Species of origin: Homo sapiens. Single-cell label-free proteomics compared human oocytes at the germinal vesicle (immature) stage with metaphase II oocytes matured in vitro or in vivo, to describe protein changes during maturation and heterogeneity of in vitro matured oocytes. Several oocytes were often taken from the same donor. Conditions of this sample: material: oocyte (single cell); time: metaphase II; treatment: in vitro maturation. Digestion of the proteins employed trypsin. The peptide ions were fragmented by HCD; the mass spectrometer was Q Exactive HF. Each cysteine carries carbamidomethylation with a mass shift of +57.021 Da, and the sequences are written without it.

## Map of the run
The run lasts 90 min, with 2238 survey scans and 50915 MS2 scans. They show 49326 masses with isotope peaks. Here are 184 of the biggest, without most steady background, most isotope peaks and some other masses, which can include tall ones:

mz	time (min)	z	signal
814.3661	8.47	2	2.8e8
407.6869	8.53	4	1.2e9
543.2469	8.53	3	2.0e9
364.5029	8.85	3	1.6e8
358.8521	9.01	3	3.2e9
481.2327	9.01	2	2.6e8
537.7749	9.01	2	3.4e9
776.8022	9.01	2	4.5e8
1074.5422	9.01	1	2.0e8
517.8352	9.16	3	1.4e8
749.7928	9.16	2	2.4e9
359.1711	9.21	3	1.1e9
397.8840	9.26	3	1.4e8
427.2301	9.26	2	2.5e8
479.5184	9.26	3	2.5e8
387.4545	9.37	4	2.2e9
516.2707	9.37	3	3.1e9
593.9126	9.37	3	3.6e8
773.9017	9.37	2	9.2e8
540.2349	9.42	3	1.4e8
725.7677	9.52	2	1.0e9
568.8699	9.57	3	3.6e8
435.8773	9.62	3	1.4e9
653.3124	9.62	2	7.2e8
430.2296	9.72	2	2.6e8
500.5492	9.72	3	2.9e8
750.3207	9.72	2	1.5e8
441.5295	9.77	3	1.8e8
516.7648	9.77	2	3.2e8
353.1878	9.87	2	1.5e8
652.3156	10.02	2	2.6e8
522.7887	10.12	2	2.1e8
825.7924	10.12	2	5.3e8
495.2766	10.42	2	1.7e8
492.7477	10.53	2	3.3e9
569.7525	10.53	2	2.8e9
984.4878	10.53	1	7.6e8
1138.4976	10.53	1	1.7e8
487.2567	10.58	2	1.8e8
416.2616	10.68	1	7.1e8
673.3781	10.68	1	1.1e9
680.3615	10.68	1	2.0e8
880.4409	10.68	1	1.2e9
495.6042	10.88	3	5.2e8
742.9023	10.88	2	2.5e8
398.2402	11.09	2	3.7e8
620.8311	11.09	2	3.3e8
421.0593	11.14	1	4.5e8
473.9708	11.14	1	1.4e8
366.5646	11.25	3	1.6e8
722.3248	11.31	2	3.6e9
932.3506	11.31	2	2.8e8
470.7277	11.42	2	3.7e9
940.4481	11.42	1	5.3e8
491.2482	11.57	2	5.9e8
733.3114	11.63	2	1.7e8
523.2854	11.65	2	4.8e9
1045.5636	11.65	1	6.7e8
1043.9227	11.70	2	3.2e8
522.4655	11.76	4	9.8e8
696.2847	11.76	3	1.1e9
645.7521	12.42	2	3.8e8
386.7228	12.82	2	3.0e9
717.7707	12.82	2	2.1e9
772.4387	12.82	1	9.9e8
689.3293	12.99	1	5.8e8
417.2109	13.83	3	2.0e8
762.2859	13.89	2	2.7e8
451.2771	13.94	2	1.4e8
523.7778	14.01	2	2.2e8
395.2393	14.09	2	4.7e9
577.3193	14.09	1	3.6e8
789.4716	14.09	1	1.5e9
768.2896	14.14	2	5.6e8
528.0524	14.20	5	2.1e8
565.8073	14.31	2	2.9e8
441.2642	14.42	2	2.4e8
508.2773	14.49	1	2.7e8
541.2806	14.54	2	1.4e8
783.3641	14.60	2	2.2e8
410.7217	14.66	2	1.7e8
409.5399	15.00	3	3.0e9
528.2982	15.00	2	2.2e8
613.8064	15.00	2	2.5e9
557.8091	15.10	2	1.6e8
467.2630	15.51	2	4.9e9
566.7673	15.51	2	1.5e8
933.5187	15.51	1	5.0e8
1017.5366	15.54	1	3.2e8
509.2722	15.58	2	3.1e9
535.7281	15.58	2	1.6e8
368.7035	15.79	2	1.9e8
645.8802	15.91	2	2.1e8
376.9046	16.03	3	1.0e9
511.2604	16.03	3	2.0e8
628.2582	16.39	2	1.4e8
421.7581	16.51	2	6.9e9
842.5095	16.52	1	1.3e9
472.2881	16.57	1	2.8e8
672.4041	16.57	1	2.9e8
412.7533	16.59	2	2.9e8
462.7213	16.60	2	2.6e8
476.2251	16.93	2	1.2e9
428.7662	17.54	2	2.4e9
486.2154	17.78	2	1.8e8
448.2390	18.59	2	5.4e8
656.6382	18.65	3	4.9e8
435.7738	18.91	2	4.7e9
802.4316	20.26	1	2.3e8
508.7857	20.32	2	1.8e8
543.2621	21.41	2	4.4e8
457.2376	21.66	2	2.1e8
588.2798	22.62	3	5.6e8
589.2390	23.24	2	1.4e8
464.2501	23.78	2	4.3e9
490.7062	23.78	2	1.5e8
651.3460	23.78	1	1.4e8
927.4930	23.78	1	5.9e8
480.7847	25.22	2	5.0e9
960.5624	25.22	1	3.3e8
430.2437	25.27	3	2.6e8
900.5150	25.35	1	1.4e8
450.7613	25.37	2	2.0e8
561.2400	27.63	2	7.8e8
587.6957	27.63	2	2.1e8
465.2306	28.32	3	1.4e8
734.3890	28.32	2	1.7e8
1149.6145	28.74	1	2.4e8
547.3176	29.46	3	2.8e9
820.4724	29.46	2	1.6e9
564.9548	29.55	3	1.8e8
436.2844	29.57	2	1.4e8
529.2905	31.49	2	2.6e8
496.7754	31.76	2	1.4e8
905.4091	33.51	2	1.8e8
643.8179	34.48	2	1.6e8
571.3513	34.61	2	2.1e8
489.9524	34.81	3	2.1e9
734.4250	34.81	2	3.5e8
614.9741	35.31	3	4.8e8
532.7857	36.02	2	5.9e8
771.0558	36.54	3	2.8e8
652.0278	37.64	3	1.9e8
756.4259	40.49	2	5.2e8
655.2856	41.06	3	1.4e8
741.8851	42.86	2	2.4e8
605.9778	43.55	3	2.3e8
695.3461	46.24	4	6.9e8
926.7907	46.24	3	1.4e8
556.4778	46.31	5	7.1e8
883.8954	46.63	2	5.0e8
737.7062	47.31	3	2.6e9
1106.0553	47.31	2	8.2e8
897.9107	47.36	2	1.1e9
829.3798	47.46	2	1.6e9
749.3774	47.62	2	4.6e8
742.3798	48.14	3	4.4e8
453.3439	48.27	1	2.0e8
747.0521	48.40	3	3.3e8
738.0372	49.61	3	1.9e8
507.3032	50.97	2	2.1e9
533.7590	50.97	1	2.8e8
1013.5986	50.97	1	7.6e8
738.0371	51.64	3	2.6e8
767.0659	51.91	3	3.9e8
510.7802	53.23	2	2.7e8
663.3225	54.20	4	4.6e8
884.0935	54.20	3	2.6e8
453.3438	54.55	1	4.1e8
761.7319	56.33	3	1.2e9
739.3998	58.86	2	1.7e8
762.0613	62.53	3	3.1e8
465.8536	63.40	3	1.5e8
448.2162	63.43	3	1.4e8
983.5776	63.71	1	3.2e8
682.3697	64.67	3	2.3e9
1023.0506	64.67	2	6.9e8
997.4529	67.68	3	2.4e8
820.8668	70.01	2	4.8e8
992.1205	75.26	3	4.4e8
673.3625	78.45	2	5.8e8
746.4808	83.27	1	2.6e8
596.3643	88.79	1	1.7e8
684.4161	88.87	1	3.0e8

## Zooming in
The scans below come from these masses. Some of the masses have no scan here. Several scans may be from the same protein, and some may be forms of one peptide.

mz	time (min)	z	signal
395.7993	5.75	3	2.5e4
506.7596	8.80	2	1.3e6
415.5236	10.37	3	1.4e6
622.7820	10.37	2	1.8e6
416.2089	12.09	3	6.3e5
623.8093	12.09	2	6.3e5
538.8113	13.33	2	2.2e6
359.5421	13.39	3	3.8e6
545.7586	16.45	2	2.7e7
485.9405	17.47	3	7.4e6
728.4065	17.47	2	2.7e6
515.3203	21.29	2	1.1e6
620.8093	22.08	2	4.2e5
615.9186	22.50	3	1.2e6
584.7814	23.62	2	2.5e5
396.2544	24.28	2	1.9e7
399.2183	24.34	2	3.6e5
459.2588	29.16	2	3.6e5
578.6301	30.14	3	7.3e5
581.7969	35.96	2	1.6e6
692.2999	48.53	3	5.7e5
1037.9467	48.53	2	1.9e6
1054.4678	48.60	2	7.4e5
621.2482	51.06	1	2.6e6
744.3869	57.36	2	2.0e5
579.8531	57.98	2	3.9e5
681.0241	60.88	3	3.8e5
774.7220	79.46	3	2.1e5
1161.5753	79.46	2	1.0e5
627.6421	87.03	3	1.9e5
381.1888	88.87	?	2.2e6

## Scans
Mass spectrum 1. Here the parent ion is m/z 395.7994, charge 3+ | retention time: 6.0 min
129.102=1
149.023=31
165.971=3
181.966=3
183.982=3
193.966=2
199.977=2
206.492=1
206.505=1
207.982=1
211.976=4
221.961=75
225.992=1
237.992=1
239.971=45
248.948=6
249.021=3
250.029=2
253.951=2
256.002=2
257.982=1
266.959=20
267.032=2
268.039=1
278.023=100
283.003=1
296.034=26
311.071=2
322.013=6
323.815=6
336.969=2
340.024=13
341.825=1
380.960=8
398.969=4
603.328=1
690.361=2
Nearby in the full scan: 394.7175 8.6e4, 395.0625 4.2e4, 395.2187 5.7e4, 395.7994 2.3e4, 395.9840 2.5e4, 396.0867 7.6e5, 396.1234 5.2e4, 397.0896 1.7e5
Matched peaks: none
Suggested sequence: unassigned

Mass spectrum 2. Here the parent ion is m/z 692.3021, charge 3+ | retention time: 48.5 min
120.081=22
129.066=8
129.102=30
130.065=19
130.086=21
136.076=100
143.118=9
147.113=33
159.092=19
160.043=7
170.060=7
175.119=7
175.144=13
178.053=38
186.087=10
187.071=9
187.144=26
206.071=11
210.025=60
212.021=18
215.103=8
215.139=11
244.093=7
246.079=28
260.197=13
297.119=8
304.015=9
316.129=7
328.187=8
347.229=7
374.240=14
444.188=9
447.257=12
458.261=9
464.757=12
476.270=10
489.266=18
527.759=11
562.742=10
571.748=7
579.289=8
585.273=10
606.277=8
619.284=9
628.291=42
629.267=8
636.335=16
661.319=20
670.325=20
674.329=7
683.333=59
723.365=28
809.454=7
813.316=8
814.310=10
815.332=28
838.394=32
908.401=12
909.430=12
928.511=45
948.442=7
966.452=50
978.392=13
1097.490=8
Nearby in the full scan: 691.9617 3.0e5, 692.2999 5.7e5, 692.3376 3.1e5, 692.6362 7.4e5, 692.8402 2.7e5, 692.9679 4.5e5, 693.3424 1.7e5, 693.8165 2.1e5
Matched peaks: 147.11 = y1; 260.20 = y2; 374.24 = y3; 489.27 = y4; 636.34 = y5; 723.37 = y6; 838.39 = y7; 909.43 = y8; 966.45 = y9; 1097.49 = y10; 316.13 = b2; 444.19 = b3; 629.27 = b5; 815.33 = b7; 978.39 = b8; 129.10 = y1-H2O; 130.09 = y1-NH3; 948.44 = y9-H2O; 244.09 = GAD internal; 120.08 = imm(F); 136.08 = imm(Y); 159.09 = imm(W)
Suggested sequence: WEQGQADYMGADSFDNIK (prob. 0.99)
From: Glycogenin-1 (GYG1, P46976)

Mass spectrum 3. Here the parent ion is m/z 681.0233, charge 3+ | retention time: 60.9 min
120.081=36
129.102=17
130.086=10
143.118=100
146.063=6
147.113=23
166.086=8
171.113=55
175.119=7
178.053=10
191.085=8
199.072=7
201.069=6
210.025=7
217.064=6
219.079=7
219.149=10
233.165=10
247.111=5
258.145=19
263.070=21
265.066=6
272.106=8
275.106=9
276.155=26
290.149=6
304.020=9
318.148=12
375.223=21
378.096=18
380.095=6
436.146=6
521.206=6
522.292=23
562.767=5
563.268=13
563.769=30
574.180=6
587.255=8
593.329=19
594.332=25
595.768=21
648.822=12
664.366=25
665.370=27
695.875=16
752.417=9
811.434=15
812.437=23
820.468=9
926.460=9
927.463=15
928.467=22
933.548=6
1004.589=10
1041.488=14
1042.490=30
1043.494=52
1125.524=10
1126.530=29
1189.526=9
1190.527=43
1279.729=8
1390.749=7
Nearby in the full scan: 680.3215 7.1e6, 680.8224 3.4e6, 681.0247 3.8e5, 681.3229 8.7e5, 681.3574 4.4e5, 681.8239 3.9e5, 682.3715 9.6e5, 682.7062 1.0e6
Matched peaks: 175.12 = y1; 820.47 = y6; 933.55 = y7; 1004.59 = y8; 1390.75 = y12; 695.88 = y12++; 752.42 = y13++; 219.08 = b2; 201.07 = b2-H2O; 272.11 = b3-H2O; 191.09 = a2; 120.08 = imm(F)
Suggested sequence: MSATFIGNNTAIQELFKR (prob. 0.90)
From: Tubulin beta-8 chain (TUBB8, Q3ZCM7)
Probably mixed in: AVM[Oxidation]DDFAAFVEK/2 at m/z 679.82, with 147.11 = y1; 171.11 = b2; 276.16 = y2; 318.15 = b3; 375.22 = y3; 522.29 = y4; 593.33 = y5; 664.37 = y6; 811.43 = y7; 926.46 = y8; 1041.49 = y9

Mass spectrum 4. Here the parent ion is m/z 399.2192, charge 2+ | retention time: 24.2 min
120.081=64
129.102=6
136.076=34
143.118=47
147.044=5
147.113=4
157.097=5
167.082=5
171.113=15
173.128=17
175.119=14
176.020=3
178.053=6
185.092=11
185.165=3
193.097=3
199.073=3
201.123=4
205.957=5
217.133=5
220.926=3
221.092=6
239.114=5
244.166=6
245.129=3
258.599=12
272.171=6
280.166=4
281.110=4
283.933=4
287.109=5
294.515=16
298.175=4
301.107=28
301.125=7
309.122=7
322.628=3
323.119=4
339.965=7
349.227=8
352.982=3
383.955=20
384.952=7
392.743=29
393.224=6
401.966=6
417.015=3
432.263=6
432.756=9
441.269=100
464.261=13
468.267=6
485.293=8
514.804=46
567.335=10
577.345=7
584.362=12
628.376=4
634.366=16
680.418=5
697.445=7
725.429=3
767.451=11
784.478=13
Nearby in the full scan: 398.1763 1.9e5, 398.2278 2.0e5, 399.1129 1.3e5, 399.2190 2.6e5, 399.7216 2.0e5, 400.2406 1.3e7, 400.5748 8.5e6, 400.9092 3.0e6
Matched peaks: 175.12 = y1; 393.22 = y3; 464.26 = y4; 577.35 = y5; 634.37 = y6; 221.09 = b2; 193.10 = a2; 120.08 = imm(F); 136.08 = imm(Y)
Suggested sequence: YGLAAFR (prob. 0.99)
From: Regulator of G-protein signaling 2 (RGS2, P41220)

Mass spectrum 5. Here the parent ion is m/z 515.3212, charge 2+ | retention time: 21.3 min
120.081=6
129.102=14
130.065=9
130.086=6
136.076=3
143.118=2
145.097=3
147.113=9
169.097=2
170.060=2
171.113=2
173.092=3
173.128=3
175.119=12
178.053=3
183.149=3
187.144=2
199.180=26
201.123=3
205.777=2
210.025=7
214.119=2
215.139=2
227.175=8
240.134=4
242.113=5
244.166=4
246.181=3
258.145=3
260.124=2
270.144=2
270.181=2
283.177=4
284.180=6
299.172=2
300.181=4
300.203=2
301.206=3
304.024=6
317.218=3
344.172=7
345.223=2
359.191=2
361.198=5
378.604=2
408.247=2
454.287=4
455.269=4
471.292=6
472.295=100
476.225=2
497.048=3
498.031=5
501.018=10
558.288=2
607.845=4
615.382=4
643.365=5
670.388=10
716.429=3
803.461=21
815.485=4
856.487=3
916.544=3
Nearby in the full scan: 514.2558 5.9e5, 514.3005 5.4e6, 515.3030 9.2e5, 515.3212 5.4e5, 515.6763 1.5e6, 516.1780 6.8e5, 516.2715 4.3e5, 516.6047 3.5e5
Matched peaks: 147.11 = y1; 246.18 = y2; 317.22 = y3; 615.38 = y6; 716.43 = y7; 803.46 = y8; 916.54 = y9; 227.18 = b2; 129.10 = y1-H2O; 130.09 = y1-NH3; 199.18 = a2; 299.17 = VAQ internal; 359.19 = STVA internal
Suggested sequence: LLSTVAQAVK (prob. 0.99)
From: Protein disulfide-isomerase A5 (PDIA5, Q14554)

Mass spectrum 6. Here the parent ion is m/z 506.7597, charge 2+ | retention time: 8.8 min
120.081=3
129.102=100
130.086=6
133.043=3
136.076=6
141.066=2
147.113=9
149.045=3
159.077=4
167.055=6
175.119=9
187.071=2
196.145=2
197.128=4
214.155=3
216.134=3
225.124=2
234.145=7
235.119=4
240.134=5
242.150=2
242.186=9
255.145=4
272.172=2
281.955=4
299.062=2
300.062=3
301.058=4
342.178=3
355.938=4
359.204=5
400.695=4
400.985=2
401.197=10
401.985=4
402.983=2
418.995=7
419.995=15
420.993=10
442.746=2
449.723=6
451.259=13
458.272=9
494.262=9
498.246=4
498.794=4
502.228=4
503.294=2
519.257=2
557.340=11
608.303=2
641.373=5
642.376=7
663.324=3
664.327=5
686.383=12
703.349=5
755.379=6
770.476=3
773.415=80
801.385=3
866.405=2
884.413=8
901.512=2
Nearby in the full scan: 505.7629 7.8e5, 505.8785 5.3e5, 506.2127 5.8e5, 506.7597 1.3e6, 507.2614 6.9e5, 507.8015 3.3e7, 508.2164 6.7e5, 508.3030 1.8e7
Matched peaks: 147.11 = y1; 234.15 = y2; 494.26 = y4; 608.30 = y5; 755.38 = y6; 884.41 = y7; 519.26 = b4; 866.41 = b7; 129.10 = y1-H2O; 130.09 = y1-NH3; 216.13 = y2-H2O; 240.13 = b2-H2O; 502.23 = b4-NH3; 498.25 = prec-NH3++; 120.08 = imm(F); 136.08 = imm(Y)
Suggested sequence: KEFNPYSK (prob. 0.99)
From: Zinc finger protein 840 (ZNF840P, A6NDX5)

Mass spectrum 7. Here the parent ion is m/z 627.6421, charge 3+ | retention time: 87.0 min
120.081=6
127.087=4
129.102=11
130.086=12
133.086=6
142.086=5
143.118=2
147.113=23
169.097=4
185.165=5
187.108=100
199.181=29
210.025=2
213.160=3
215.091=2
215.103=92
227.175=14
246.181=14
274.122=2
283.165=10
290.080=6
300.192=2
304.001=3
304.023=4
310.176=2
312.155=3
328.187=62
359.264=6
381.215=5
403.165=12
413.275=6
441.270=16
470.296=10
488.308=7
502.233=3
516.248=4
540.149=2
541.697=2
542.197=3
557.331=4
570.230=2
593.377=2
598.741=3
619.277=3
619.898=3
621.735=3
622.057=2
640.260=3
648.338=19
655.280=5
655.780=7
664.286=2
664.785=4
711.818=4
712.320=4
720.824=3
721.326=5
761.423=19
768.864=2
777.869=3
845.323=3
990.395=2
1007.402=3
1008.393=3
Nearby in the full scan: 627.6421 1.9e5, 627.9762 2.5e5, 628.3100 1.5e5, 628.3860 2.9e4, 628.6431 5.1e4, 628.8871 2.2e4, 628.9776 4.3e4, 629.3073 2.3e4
Matched peaks: 147.11 = y1; 246.18 = y2; 359.26 = y3; 488.31 = y4; 648.34 = y5; 761.42 = y6; 381.22 = y6++; 664.29 = y13++; 720.82 = y14++; 215.10 = b2; 328.19 = b3; 441.27 = b4; 1007.40 = b11; 129.10 = y1-H2O; 130.09 = y1-NH3; 470.30 = y4-H2O; 570.23 = y10-NH3++; 598.74 = y11-NH3++; 655.28 = y13-H2O++; 711.82 = y14-H2O++; 310.18 = b3-H2O; 187.11 = a2; 300.19 = a3; 413.28 = a4; 185.17 = VL-CO internal; 199.18 = LI-CO internal; 213.16 = VL internal; 227.18 = LI internal; 274.12 = LC internal; 290.08 = CE internal; 403.17 = LCE internal; 502.23 = CEIV internal; 516.25 = ILCE internal; 655.78 = y13-H2O++ 13C; 664.79 = y13++ 13C; 712.32 = y14-H2O++ 13C; 721.33 = y14++ 13C
Suggested sequence: DVLILGGGDGGILCEIVK + an iron(III) ion in place of three protons (+52.911 Da) (site open) (prob. 0.90)
From: Spermine synthase (SMS, P52788)

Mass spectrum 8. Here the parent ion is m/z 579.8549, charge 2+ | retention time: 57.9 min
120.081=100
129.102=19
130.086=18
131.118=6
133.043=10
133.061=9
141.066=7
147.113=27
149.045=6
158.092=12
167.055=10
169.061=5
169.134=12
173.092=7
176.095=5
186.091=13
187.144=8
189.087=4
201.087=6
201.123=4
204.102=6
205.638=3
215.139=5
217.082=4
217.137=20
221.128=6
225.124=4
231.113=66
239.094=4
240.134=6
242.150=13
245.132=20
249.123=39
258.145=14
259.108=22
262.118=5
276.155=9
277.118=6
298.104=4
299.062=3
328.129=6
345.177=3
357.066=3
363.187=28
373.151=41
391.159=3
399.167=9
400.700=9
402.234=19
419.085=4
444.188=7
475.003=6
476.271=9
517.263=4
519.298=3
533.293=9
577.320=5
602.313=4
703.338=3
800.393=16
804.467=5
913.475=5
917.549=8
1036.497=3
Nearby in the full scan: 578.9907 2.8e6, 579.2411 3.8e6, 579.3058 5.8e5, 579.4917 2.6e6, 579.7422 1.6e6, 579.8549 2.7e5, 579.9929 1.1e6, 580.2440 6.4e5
Matched peaks: 147.11 = y1; 519.30 = y4; 804.47 = y7; 917.55 = y8; 242.15 = b2; 129.10 = y1-H2O; 130.09 = y1-NH3; 225.12 = b2-NH3
Suggested sequence: LQIATLLQMK (prob. 0.90)
From: Protein Spindly (SPDL1, Q96EA4)
Probably mixed in: IMLPWDPTGK/2 at m/z 579.31, with 245.13 = b2; 402.23 = y4; 517.26 = y5; 703.34 = y6; 800.39 = y7; 913.48 = y8

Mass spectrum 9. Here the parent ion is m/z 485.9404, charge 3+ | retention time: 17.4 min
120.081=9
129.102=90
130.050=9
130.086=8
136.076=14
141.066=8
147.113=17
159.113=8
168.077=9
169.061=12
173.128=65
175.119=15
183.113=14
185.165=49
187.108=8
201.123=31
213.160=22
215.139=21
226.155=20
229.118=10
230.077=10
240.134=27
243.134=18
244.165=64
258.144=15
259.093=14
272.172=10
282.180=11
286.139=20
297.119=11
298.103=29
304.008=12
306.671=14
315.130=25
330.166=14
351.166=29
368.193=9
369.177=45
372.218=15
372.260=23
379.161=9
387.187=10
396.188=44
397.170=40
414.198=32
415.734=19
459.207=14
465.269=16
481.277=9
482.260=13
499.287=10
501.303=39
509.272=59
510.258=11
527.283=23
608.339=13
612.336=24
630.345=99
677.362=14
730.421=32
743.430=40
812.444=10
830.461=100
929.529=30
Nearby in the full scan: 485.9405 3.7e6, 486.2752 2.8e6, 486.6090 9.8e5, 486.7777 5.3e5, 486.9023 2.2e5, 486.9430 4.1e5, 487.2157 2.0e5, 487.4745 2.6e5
Matched peaks: 147.11 = y1; 244.17 = y2; 372.26 = y3; 501.30 = y4; 630.35 = y5; 743.43 = y6; 372.22 = y6++; 830.46 = y7; 415.73 = y7++; 929.53 = y8; 465.27 = y8++; 315.13 = b3; 414.20 = b4; 527.28 = b5; 129.10 = y1-H2O; 130.09 = y1-NH3; 226.16 = y2-H2O; 612.34 = y5-H2O; 306.67 = y5-H2O++; 812.44 = y7-H2O; 168.08 = b2-H2O; 169.06 = b2-NH3; 297.12 = b3-H2O; 298.10 = b3-NH3; 396.19 = b4-H2O; 397.17 = b4-NH3; 509.27 = b5-H2O; 510.26 = b5-NH3; 608.34 = b6-H2O; 499.29 = a5; 159.11 = VS-CO internal; 173.13 = SI-CO internal; 183.11 = SI-H2O internal; 185.17 = VI-CO internal; 187.11 = VS internal; 201.12 = SI internal; 213.16 = VI internal; 215.14 = IE-CO internal; 229.12 = EV internal; 240.13 = EK-H2O internal; 243.13 = IE internal; 258.14 = EK internal; 259.09 = EE internal; 286.14 = GEV internal; 330.17 = SIE internal; 369.18 = EEK-H2O internal; 387.19 = EEK internal; 459.21 = SIEE internal
Suggested sequence: QGEVIVSIEEKPK (prob. 0.99)
From: Nuclear autoantigenic sperm protein (NASP, P49321)

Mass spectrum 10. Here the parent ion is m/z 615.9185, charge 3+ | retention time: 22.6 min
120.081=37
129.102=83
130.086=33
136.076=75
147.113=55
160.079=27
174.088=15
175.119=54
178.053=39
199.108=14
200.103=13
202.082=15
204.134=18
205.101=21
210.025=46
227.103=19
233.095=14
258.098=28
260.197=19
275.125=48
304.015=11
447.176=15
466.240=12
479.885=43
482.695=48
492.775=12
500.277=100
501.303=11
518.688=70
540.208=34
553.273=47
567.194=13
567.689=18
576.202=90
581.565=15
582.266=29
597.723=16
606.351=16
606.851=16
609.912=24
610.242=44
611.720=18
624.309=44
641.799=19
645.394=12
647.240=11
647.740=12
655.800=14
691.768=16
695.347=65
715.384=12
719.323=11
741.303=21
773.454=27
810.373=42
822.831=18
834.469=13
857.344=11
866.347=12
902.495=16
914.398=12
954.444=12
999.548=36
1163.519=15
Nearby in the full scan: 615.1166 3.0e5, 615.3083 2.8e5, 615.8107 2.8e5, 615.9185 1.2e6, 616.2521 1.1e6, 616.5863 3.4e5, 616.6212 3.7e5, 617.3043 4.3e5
Matched peaks: 175.12 = y1; 466.24 = y3; 553.27 = y4; 624.31 = y5; 695.35 = y6; 810.37 = y7; 691.77 = y12++; 741.30 = y13++; 822.83 = y14++; 866.35 = y15++; 202.08 = b2; 647.24 = y11-H2O++; 647.74 = y11-NH3++; 857.34 = y15-H2O++; 174.09 = a2; 609.91 = prec-H2O+++; 610.24 = prec-NH3+++; 136.08 = imm(Y)
Suggested sequence: NSYVAGQYDDAASYQR with a calcium ion in place of two protons (+37.947 Da); the site is not settled (prob. 0.90)
From: Glucose-6-phosphate 1-dehydrogenase (G6PD, P11413)

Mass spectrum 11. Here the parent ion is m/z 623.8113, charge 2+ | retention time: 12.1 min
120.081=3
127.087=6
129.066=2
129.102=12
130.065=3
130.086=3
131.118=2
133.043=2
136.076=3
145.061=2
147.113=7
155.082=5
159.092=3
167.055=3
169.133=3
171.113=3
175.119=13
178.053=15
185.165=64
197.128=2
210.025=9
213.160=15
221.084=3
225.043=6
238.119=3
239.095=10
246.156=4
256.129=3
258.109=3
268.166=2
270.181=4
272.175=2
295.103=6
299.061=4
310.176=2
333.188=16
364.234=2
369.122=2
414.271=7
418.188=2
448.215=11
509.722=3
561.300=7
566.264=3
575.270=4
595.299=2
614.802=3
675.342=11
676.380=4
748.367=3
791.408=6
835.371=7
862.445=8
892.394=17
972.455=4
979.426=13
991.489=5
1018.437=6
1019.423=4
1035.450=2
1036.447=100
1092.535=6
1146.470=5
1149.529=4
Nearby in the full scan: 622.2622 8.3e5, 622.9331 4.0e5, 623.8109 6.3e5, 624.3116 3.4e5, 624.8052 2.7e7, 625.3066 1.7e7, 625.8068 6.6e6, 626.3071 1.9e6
Matched peaks: 175.12 = y1; 676.38 = y5; 791.41 = y6; 862.45 = y7; 991.49 = y8; 1092.54 = y9; 595.30 = y10++; 155.08 = b2; 256.13 = b3; 238.12 = b3-H2O; 127.09 = a2; 614.80 = prec-H2O++
Suggested sequence: GPTEADELMKR (prob. 0.90)
From: Glucose-6-phosphate 1-dehydrogenase (G6PD, P11413)
Probably mixed in: VIGSGCNLDSAR/2 at m/z 624.80, with 213.16 = b2; 246.16 = y2; 270.18 = b3; 333.19 = y3; 448.22 = y4; 561.30 = y5; 675.34 = y6; 835.37 = y7; 892.39 = y8; 979.43 = y9; 1036.45 = y10; 1149.53 = y11

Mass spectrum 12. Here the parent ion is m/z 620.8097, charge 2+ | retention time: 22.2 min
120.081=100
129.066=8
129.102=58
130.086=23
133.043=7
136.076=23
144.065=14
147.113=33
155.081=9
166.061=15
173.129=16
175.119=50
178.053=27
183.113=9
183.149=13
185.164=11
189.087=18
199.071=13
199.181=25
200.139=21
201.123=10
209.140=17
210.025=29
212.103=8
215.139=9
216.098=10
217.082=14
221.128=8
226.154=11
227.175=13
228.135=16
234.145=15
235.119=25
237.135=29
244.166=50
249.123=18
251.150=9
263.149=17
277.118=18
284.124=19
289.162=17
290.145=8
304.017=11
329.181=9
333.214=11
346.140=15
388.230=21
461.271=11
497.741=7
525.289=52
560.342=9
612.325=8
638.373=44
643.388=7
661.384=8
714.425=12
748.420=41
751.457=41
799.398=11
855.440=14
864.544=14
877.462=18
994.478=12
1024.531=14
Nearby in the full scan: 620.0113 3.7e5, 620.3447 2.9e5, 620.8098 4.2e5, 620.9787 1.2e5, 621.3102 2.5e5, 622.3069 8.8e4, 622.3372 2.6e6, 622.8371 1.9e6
Matched peaks: 147.11 = y1; 234.15 = y2; 333.21 = y3; 461.27 = y4; 560.34 = y5; 661.38 = y6; 748.42 = y7; 877.46 = y8; 1024.53 = y9; 217.08 = b2; 129.10 = y1-H2O; 130.09 = y1-NH3; 199.07 = b2-H2O; 346.14 = b3-H2O; 189.09 = a2; 329.18 = TVQ internal; 120.08 = imm(F)
Suggested sequence: DTFESTVQVSK (prob. 0.99)
From: Phosphatidylinositol-3,5-bisphosphate 3-phosphatase MTMR14 (MTMR14, Q8NCE2)

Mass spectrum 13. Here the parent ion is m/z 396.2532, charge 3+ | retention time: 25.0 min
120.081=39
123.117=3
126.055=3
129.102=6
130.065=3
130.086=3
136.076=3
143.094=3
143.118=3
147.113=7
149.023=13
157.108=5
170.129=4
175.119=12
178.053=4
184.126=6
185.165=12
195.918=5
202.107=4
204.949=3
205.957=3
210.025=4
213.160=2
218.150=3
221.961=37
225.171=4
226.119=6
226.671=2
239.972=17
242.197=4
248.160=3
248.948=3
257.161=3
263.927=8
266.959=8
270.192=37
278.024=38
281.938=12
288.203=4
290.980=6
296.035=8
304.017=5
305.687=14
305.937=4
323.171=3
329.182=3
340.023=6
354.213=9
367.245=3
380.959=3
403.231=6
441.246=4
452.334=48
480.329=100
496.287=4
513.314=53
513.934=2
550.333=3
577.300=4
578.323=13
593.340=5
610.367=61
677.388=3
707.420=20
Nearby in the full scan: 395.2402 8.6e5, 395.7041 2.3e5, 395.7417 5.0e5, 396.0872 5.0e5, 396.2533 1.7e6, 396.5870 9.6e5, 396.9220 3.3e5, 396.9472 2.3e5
Matched peaks: 175.12 = y1; 288.20 = y2; 513.31 = y4; 257.16 = y4++; 610.37 = y5; 305.69 = y5++; 707.42 = y6; 354.21 = y6++; 270.19 = b2; 367.25 = b3; 184.13 = b3++; 480.33 = b4; 157.11 = y1-H2O; 496.29 = y4-NH3; 593.34 = y5-NH3; 242.20 = a2; 452.33 = a4; 226.12 = PQ internal; 323.17 = PPQ internal
Suggested sequence: RLPLPPPQIR (prob. 0.99)
From: Oocyte-expressed protein homolog (OOEP, A6NGQ2)

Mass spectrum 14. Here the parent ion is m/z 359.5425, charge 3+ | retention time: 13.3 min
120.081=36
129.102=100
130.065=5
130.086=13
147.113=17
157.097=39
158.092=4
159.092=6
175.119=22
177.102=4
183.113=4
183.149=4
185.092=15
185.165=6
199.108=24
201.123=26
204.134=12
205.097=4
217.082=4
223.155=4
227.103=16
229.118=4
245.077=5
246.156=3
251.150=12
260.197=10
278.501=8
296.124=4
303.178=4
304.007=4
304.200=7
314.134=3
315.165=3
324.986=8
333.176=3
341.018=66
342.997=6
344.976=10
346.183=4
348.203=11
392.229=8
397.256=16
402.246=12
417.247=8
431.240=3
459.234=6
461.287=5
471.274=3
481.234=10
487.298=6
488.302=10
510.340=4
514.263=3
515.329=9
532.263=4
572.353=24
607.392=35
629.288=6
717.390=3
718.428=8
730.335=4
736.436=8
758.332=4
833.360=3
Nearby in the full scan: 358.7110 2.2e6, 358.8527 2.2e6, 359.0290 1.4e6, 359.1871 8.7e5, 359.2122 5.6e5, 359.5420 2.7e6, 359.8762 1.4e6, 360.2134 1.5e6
Matched peaks: 147.11 = y1; 260.20 = y2; 397.26 = y3; 510.34 = y4; 607.39 = y5; 304.20 = y5++; 736.44 = y6; 417.25 = y7++; 278.50 = y7+++; 157.10 = b2; 130.09 = y1-NH3; 718.43 = y6-H2O; 129.10 = a2; 296.12 = SPE-H2O internal; 314.13 = SPE internal; 348.20 = PIH internal; 461.29 = PIHL internal
Suggested sequence: GVSPEPIHLK (prob. 0.99)
From: Dynamin-1-like protein (DNM1L, O00429)

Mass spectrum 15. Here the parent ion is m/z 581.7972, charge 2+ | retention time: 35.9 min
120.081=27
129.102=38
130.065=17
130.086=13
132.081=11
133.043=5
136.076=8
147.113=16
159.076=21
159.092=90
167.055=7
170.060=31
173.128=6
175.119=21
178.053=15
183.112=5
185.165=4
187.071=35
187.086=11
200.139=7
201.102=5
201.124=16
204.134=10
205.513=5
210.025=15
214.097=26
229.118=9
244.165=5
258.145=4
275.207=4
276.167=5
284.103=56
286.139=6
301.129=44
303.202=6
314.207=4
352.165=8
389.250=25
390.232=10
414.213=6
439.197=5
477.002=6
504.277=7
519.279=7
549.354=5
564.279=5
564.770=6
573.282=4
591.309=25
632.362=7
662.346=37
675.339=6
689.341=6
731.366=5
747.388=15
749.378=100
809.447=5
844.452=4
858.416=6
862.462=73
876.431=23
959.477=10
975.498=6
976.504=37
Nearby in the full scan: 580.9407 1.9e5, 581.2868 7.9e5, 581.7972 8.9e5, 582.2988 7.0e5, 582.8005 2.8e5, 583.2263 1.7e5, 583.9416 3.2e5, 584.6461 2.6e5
Matched peaks: 175.12 = y1; 276.17 = y2; 389.25 = y3; 504.28 = y4; 591.31 = y5; 662.35 = y6; 749.38 = y7; 862.46 = y8; 976.50 = y9; 301.13 = b2; 414.21 = b3; 731.37 = y7-H2O; 844.45 = y8-H2O; 959.48 = y9-NH3; 284.10 = b2-NH3; 573.28 = prec-NH3++; 159.08 = SA internal; 173.13 = LS-CO internal; 183.11 = LS-H2O internal; 201.12 = LS internal; 229.12 = DI internal; 159.09 = imm(W)
Suggested sequence: WNLSASDITR (prob. 0.99)
From: Astacin-like metalloendopeptidase (ASTL, Q6HA08)
Probably mixed in: DAVEDLESVGK/2 at m/z 581.28, with 147.11 = y1; 187.07 = b2; 204.13 = y2; 286.14 = b3; 303.20 = y3; 390.23 = y4; 519.28 = y5; 632.36 = y6; 747.39 = y7; 876.43 = y8; 975.50 = y9

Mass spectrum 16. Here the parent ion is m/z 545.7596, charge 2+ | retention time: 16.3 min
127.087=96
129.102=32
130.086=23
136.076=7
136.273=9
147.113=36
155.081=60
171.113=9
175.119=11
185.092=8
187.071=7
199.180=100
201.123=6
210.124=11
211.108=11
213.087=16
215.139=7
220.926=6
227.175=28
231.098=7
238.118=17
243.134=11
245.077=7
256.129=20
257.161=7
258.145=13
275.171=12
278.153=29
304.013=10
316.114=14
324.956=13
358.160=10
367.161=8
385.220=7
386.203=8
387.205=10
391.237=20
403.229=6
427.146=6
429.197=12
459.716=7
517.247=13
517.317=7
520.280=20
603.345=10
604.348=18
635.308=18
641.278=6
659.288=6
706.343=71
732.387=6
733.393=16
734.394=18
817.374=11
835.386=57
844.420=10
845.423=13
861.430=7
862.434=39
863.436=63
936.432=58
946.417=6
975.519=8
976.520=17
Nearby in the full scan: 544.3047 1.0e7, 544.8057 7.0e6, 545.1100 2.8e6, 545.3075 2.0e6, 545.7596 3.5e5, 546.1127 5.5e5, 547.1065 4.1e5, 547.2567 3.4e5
Against scan 11, the neutral mass is about 156.10 Da lighter. The peaks in common include that scan's b2 and b3. Shifted by that mass: that scan's y5 to 520.28 (y4 here), y6 to 635.31 (y5 here), y7 to 706.34 (y6 here), y8 to 835.39 (y7 here), y9 to 936.43 (y8 here).
Matched peaks: 147.11 = y1; 278.15 = y2; 391.24 = y3; 520.28 = y4; 635.31 = y5; 706.34 = y6; 835.39 = y7; 936.43 = y8; 517.25 = y9++; 155.08 = b2; 256.13 = b3; 129.10 = y1-H2O; 130.09 = y1-NH3; 817.37 = y7-H2O; 459.72 = y8-H2O++; 238.12 = b3-H2O; 367.16 = b4-H2O; 127.09 = a2; 187.07 = AD internal; 213.09 = TE-H2O internal; 215.14 = EL-CO internal; 231.10 = TE internal; 243.13 = EL internal; 245.08 = DE internal; 316.11 = EAD internal; 358.16 = DEL internal; 429.20 = ADEL internal
Suggested sequence: GPTEADELMK (prob. 0.99)
From: Glucose-6-phosphate 1-dehydrogenase (G6PD, P11413)

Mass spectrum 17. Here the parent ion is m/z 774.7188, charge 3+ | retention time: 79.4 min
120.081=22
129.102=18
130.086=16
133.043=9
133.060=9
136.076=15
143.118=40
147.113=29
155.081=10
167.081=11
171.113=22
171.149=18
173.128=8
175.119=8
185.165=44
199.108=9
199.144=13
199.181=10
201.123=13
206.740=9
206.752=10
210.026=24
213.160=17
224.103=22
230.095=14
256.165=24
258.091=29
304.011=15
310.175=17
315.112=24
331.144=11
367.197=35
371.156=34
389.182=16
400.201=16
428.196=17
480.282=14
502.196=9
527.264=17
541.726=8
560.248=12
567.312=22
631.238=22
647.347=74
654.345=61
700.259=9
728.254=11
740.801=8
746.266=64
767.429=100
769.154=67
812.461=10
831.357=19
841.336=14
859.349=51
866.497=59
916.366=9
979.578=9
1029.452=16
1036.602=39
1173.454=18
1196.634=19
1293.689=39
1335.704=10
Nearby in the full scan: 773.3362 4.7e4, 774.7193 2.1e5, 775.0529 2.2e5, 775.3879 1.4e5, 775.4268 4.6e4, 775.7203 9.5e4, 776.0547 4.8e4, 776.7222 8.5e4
Matched peaks: 147.11 = y1; 310.18 = y2; 367.20 = y3; 480.28 = y4; 567.31 = y5; 654.35 = y6; 767.43 = y7; 866.50 = y8; 979.58 = y9; 1036.60 = y10; 1196.63 = y11; 1293.69 = y12; 647.35 = y12++; 171.11 = b2; 916.37 = b9; 1029.45 = b10; 129.10 = y1-H2O; 130.09 = y1-NH3; 143.12 = a2; 173.13 = LS-CO internal; 185.17 = LV-CO internal; 199.11 = PT internal; 201.12 = LS internal; 213.16 = LV internal; 230.10 = PC-CO internal; 258.09 = PC internal; 315.11 = PCG internal; 331.14 = CGL internal; 371.16 = PTGD internal; 428.20 = LPCG internal; 502.20 = PTGDM internal; 527.26 = PCGLV internal; 631.24 = PTGDME internal; 133.04 = imm(C(cam)); 136.08 = imm(Y)
Suggested sequence: AVPTGDMEDLPCGLVLSSIGYK (prob. 0.99)
From: NADPH:adrenodoxin oxidoreductase, mitochondrial (FDXR, P22570)

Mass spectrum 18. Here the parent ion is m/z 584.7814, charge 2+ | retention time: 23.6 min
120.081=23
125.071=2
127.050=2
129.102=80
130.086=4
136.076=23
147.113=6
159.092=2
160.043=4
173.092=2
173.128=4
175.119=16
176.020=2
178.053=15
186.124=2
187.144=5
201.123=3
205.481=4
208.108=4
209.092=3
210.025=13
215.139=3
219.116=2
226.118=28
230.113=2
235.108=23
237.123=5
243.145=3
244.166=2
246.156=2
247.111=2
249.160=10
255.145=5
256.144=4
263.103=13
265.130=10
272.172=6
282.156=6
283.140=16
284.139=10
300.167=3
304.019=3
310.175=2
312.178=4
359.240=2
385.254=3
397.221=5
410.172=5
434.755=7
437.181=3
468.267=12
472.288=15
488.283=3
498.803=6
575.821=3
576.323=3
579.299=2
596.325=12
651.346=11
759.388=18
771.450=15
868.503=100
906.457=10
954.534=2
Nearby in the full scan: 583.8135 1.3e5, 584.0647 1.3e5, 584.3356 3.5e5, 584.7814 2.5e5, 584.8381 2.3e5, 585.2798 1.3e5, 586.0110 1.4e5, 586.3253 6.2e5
Matched peaks: 175.12 = y1; 312.18 = y2; 468.27 = y4; 596.33 = y5; 759.39 = y6; 906.46 = y7; 263.10 = b2; 410.17 = b3; 579.30 = y5-NH3; 235.11 = a2; 120.08 = imm(F); 136.08 = imm(Y)
Suggested sequence: DFFYQGVHR (prob. 0.99)
From: NACHT, LRR and PYD domains-containing protein 8 (NLRP8, Q86W28)

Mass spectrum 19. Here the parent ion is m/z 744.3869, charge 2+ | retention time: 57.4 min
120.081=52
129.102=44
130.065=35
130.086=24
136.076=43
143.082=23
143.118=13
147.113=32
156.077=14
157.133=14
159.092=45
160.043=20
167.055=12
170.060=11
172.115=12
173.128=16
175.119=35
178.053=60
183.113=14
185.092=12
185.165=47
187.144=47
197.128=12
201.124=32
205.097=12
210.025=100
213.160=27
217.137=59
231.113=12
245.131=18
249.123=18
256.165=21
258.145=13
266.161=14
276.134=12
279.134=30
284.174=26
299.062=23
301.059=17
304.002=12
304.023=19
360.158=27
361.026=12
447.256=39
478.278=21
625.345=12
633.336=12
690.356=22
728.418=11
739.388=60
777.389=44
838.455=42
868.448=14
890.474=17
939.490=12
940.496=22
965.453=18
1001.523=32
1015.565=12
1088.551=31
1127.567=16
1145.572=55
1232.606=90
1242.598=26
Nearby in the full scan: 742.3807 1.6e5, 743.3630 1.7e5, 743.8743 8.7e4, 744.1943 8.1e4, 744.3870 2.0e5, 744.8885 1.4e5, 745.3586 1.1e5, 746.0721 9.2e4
Matched peaks: 175.12 = y1; 478.28 = y4; 625.35 = y5; 739.39 = y6; 838.46 = y7; 1001.52 = y8; 1088.55 = y9; 1145.57 = y10; 1232.61 = y11; 143.08 = b2; 256.17 = b3; 1127.57 = y10-H2O; 258.15 = LSG internal; 120.08 = imm(F); 136.08 = imm(Y)
Suggested sequence: AALSGSYVNFGVFR (prob. 0.99)
From: Exportin-7 (XPO7, Q9UIA9)

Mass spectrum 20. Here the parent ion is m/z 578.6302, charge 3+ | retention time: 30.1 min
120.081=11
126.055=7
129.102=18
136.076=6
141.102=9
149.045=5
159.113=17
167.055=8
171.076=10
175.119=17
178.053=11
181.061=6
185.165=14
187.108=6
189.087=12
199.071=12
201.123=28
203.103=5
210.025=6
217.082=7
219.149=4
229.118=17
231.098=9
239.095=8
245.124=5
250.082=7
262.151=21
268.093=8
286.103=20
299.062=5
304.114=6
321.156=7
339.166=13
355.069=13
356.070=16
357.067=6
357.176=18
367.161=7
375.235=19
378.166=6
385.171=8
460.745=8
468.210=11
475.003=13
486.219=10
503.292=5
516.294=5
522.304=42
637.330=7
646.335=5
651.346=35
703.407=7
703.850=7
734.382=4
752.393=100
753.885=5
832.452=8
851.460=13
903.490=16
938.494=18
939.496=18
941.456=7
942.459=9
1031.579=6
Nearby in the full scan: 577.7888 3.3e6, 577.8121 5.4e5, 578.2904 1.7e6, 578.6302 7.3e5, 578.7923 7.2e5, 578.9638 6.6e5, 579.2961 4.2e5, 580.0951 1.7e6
Matched peaks: 175.12 = y1; 375.24 = y3; 503.29 = y4; 703.41 = y6; 832.45 = y7; 903.49 = y8; 1031.58 = y9; 516.29 = y9++; 646.34 = y11++; 703.85 = y12++; 229.12 = b2; 637.33 = y11-H2O++; 201.12 = a2
Suggested sequence: VEVDMEKAESLQVTR (prob. 0.99)
From: Vesicle-fusing ATPase (NSF, P46459)
Probably mixed in: ESSVTEFISR/2 at m/z 577.79, with 217.08 = b2; 262.15 = y2; 304.11 = b3; 522.30 = y4; 651.35 = y5; 752.39 = y6; 851.46 = y7; 938.49 = y8

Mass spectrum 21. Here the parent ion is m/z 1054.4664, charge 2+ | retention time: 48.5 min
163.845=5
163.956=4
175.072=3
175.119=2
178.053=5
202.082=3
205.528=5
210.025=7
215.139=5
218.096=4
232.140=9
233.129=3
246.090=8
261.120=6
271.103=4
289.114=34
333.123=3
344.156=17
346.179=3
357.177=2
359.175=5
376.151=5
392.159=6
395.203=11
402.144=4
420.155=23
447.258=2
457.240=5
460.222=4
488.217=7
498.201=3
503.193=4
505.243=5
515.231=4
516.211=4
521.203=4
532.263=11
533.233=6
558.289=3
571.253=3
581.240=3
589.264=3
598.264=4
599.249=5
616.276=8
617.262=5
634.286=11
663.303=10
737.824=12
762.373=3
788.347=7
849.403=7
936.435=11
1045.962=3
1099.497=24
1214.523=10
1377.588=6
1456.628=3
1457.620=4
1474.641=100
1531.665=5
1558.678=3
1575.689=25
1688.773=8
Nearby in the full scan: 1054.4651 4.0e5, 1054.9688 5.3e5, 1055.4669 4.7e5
Matched peaks: 175.12 = y1; 232.14 = y2; 395.20 = y3; 532.26 = y4; 663.30 = y5; 762.37 = y6; 849.40 = y7; 936.44 = y8; 1099.50 = y9; 1214.52 = y10; 1377.59 = y11; 1474.64 = y12; 737.82 = y12++; 1575.69 = y13; 788.35 = y13++; 1688.77 = y14; 175.07 = b2; 289.11 = b3; 420.16 = b4; 533.23 = b5; 634.29 = b6; 599.25 = y10-NH3++; 1456.63 = y12-H2O; 1457.62 = y12-NH3; 271.10 = b3-H2O; 402.14 = b4-H2O; 515.23 = b5-H2O; 516.21 = b5-NH3; 616.28 = b6-H2O; 617.26 = b6-NH3; 261.12 = a3; 392.16 = a4; 505.24 = a5; 202.08 = SN internal; 215.14 = LT internal; 218.10 = NM-CO internal; 246.09 = NM internal; 333.12 = SNM internal; 346.18 = MLT internal; 359.18 = NML internal; 376.15 = PYD internal; 460.22 = NMLT internal
Suggested sequence: SSNMLTPYDYSSVMHYGR (prob. 0.99)
From: Astacin-like metalloendopeptidase (ASTL, Q6HA08)

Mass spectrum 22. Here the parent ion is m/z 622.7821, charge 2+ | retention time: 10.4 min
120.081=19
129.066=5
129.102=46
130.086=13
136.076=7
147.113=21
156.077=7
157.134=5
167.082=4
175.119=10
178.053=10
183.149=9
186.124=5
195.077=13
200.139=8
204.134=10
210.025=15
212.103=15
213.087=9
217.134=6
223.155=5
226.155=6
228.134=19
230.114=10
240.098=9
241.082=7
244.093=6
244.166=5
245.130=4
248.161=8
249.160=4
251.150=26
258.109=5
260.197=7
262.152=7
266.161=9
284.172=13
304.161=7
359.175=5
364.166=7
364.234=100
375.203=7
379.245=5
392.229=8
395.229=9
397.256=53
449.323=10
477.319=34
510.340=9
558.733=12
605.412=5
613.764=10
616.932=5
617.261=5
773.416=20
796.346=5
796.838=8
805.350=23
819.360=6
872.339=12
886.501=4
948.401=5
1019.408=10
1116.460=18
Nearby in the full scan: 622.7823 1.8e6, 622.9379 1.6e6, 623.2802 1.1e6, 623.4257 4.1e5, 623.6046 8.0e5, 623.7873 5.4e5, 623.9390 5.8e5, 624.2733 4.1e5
Matched peaks: 147.11 = y1; 204.13 = y2; 364.17 = y3; 872.34 = y7; 1019.41 = y8; 1116.46 = y9; 558.73 = y9++; 226.16 = b2; 129.10 = y1-H2O; 130.09 = y1-NH3; 186.12 = y2-H2O; 120.08 = imm(F)
Suggested sequence: KPFSCNFCGK (prob. 0.99)
From: Zinc finger protein 840 (ZNF840P, A6NDX5)

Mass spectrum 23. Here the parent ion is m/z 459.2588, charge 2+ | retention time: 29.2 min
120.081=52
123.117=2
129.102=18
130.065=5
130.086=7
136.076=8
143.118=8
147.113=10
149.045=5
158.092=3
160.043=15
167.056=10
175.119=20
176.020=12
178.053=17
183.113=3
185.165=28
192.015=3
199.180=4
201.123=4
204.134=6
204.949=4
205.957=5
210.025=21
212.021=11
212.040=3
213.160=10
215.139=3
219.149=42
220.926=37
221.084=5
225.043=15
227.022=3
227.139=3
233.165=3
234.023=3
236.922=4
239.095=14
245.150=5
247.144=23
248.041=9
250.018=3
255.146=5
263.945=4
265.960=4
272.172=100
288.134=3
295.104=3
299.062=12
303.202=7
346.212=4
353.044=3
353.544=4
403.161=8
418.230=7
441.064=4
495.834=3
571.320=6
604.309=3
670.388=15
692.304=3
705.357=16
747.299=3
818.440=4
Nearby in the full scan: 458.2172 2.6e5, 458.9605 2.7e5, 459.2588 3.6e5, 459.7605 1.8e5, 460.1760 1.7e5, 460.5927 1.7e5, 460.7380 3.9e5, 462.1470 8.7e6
Matched peaks: 147.11 = y1; 204.13 = y2; 303.20 = y3; 418.23 = y4; 604.31 = y5; 705.36 = y6; 818.44 = y7; 213.16 = b2; 129.10 = y1-H2O; 130.09 = y1-NH3; 185.17 = a2
Suggested sequence: VLTWDVGK (prob. 0.90)
From: AP-3 complex subunit mu-1 (AP3M1, Q9Y2T2)

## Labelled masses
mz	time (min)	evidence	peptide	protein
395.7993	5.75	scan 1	no label	-
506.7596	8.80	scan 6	KEFNPYSK	ZNF840P
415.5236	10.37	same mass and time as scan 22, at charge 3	KPFSCNFCGK	ZNF840P
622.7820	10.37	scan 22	KPFSCNFCGK	ZNF840P
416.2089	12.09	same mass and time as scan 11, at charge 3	GPTEADELMKR	G6PD
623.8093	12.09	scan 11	GPTEADELMKR	G6PD
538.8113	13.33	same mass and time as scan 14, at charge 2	GVSPEPIHLK	DNM1L
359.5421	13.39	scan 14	GVSPEPIHLK	DNM1L
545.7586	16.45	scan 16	GPTEADELMK	G6PD
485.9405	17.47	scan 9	QGEVIVSIEEKPK	NASP
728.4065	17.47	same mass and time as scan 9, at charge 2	QGEVIVSIEEKPK	NASP
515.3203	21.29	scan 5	LLSTVAQAVK	PDIA5
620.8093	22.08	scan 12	DTFESTVQVSK	MTMR14
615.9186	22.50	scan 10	NSYVAGQYDDAASYQR + a calcium ion in place of two protons (+37.947 Da) (site open)	G6PD
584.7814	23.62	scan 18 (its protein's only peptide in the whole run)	DFFYQGVHR	NLRP8 (rests on one peptide)
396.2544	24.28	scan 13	RLPLPPPQIR	OOEP
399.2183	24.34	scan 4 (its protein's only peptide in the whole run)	YGLAAFR	RGS2 (rests on one peptide)
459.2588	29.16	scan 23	VLTWDVGK	AP3M1
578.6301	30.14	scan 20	VEVDMEKAESLQVTR	NSF
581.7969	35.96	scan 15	WNLSASDITR	ASTL
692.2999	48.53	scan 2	WEQGQADYMGADSFDNIK	GYG1
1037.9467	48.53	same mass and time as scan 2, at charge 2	WEQGQADYMGADSFDNIK	GYG1
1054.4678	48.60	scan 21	SSNMLTPYDYSSVMHYGR	ASTL
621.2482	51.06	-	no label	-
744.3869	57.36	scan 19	AALSGSYVNFGVFR	XPO7
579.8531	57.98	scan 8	LQIATLLQMK	SPDL1
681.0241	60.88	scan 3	MSATFIGNNTAIQELFKR	TUBB8
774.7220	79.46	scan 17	AVPTGDMEDLPCGLVLSSIGYK	FDXR
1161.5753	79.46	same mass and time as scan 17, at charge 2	AVPTGDMEDLPCGLVLSSIGYK	FDXR
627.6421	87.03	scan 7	DVLILGGGDGGILCEIVK plus an iron(III) ion in place of three protons (+52.911 Da), site not determined	SMS
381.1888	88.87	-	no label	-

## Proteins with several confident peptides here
- Scans 6 and 22: 2 peptides of Zinc finger protein 840 (ZNF840P, A6NDX5). These scans cover residues 275-284 and 312-319 of its 716 residues.
- Scans 10, 11 and 16: 3 peptides of Glucose-6-phosphate 1-dehydrogenase (G6PD, P11413). These scans cover residues 105-120 and 488-498 of its 515 residues.
- Scans 15 and 21: 2 peptides of Astacin-like metalloendopeptidase (ASTL, Q6HA08). These scans cover residues 223-240 and 265-274 of its 431 residues.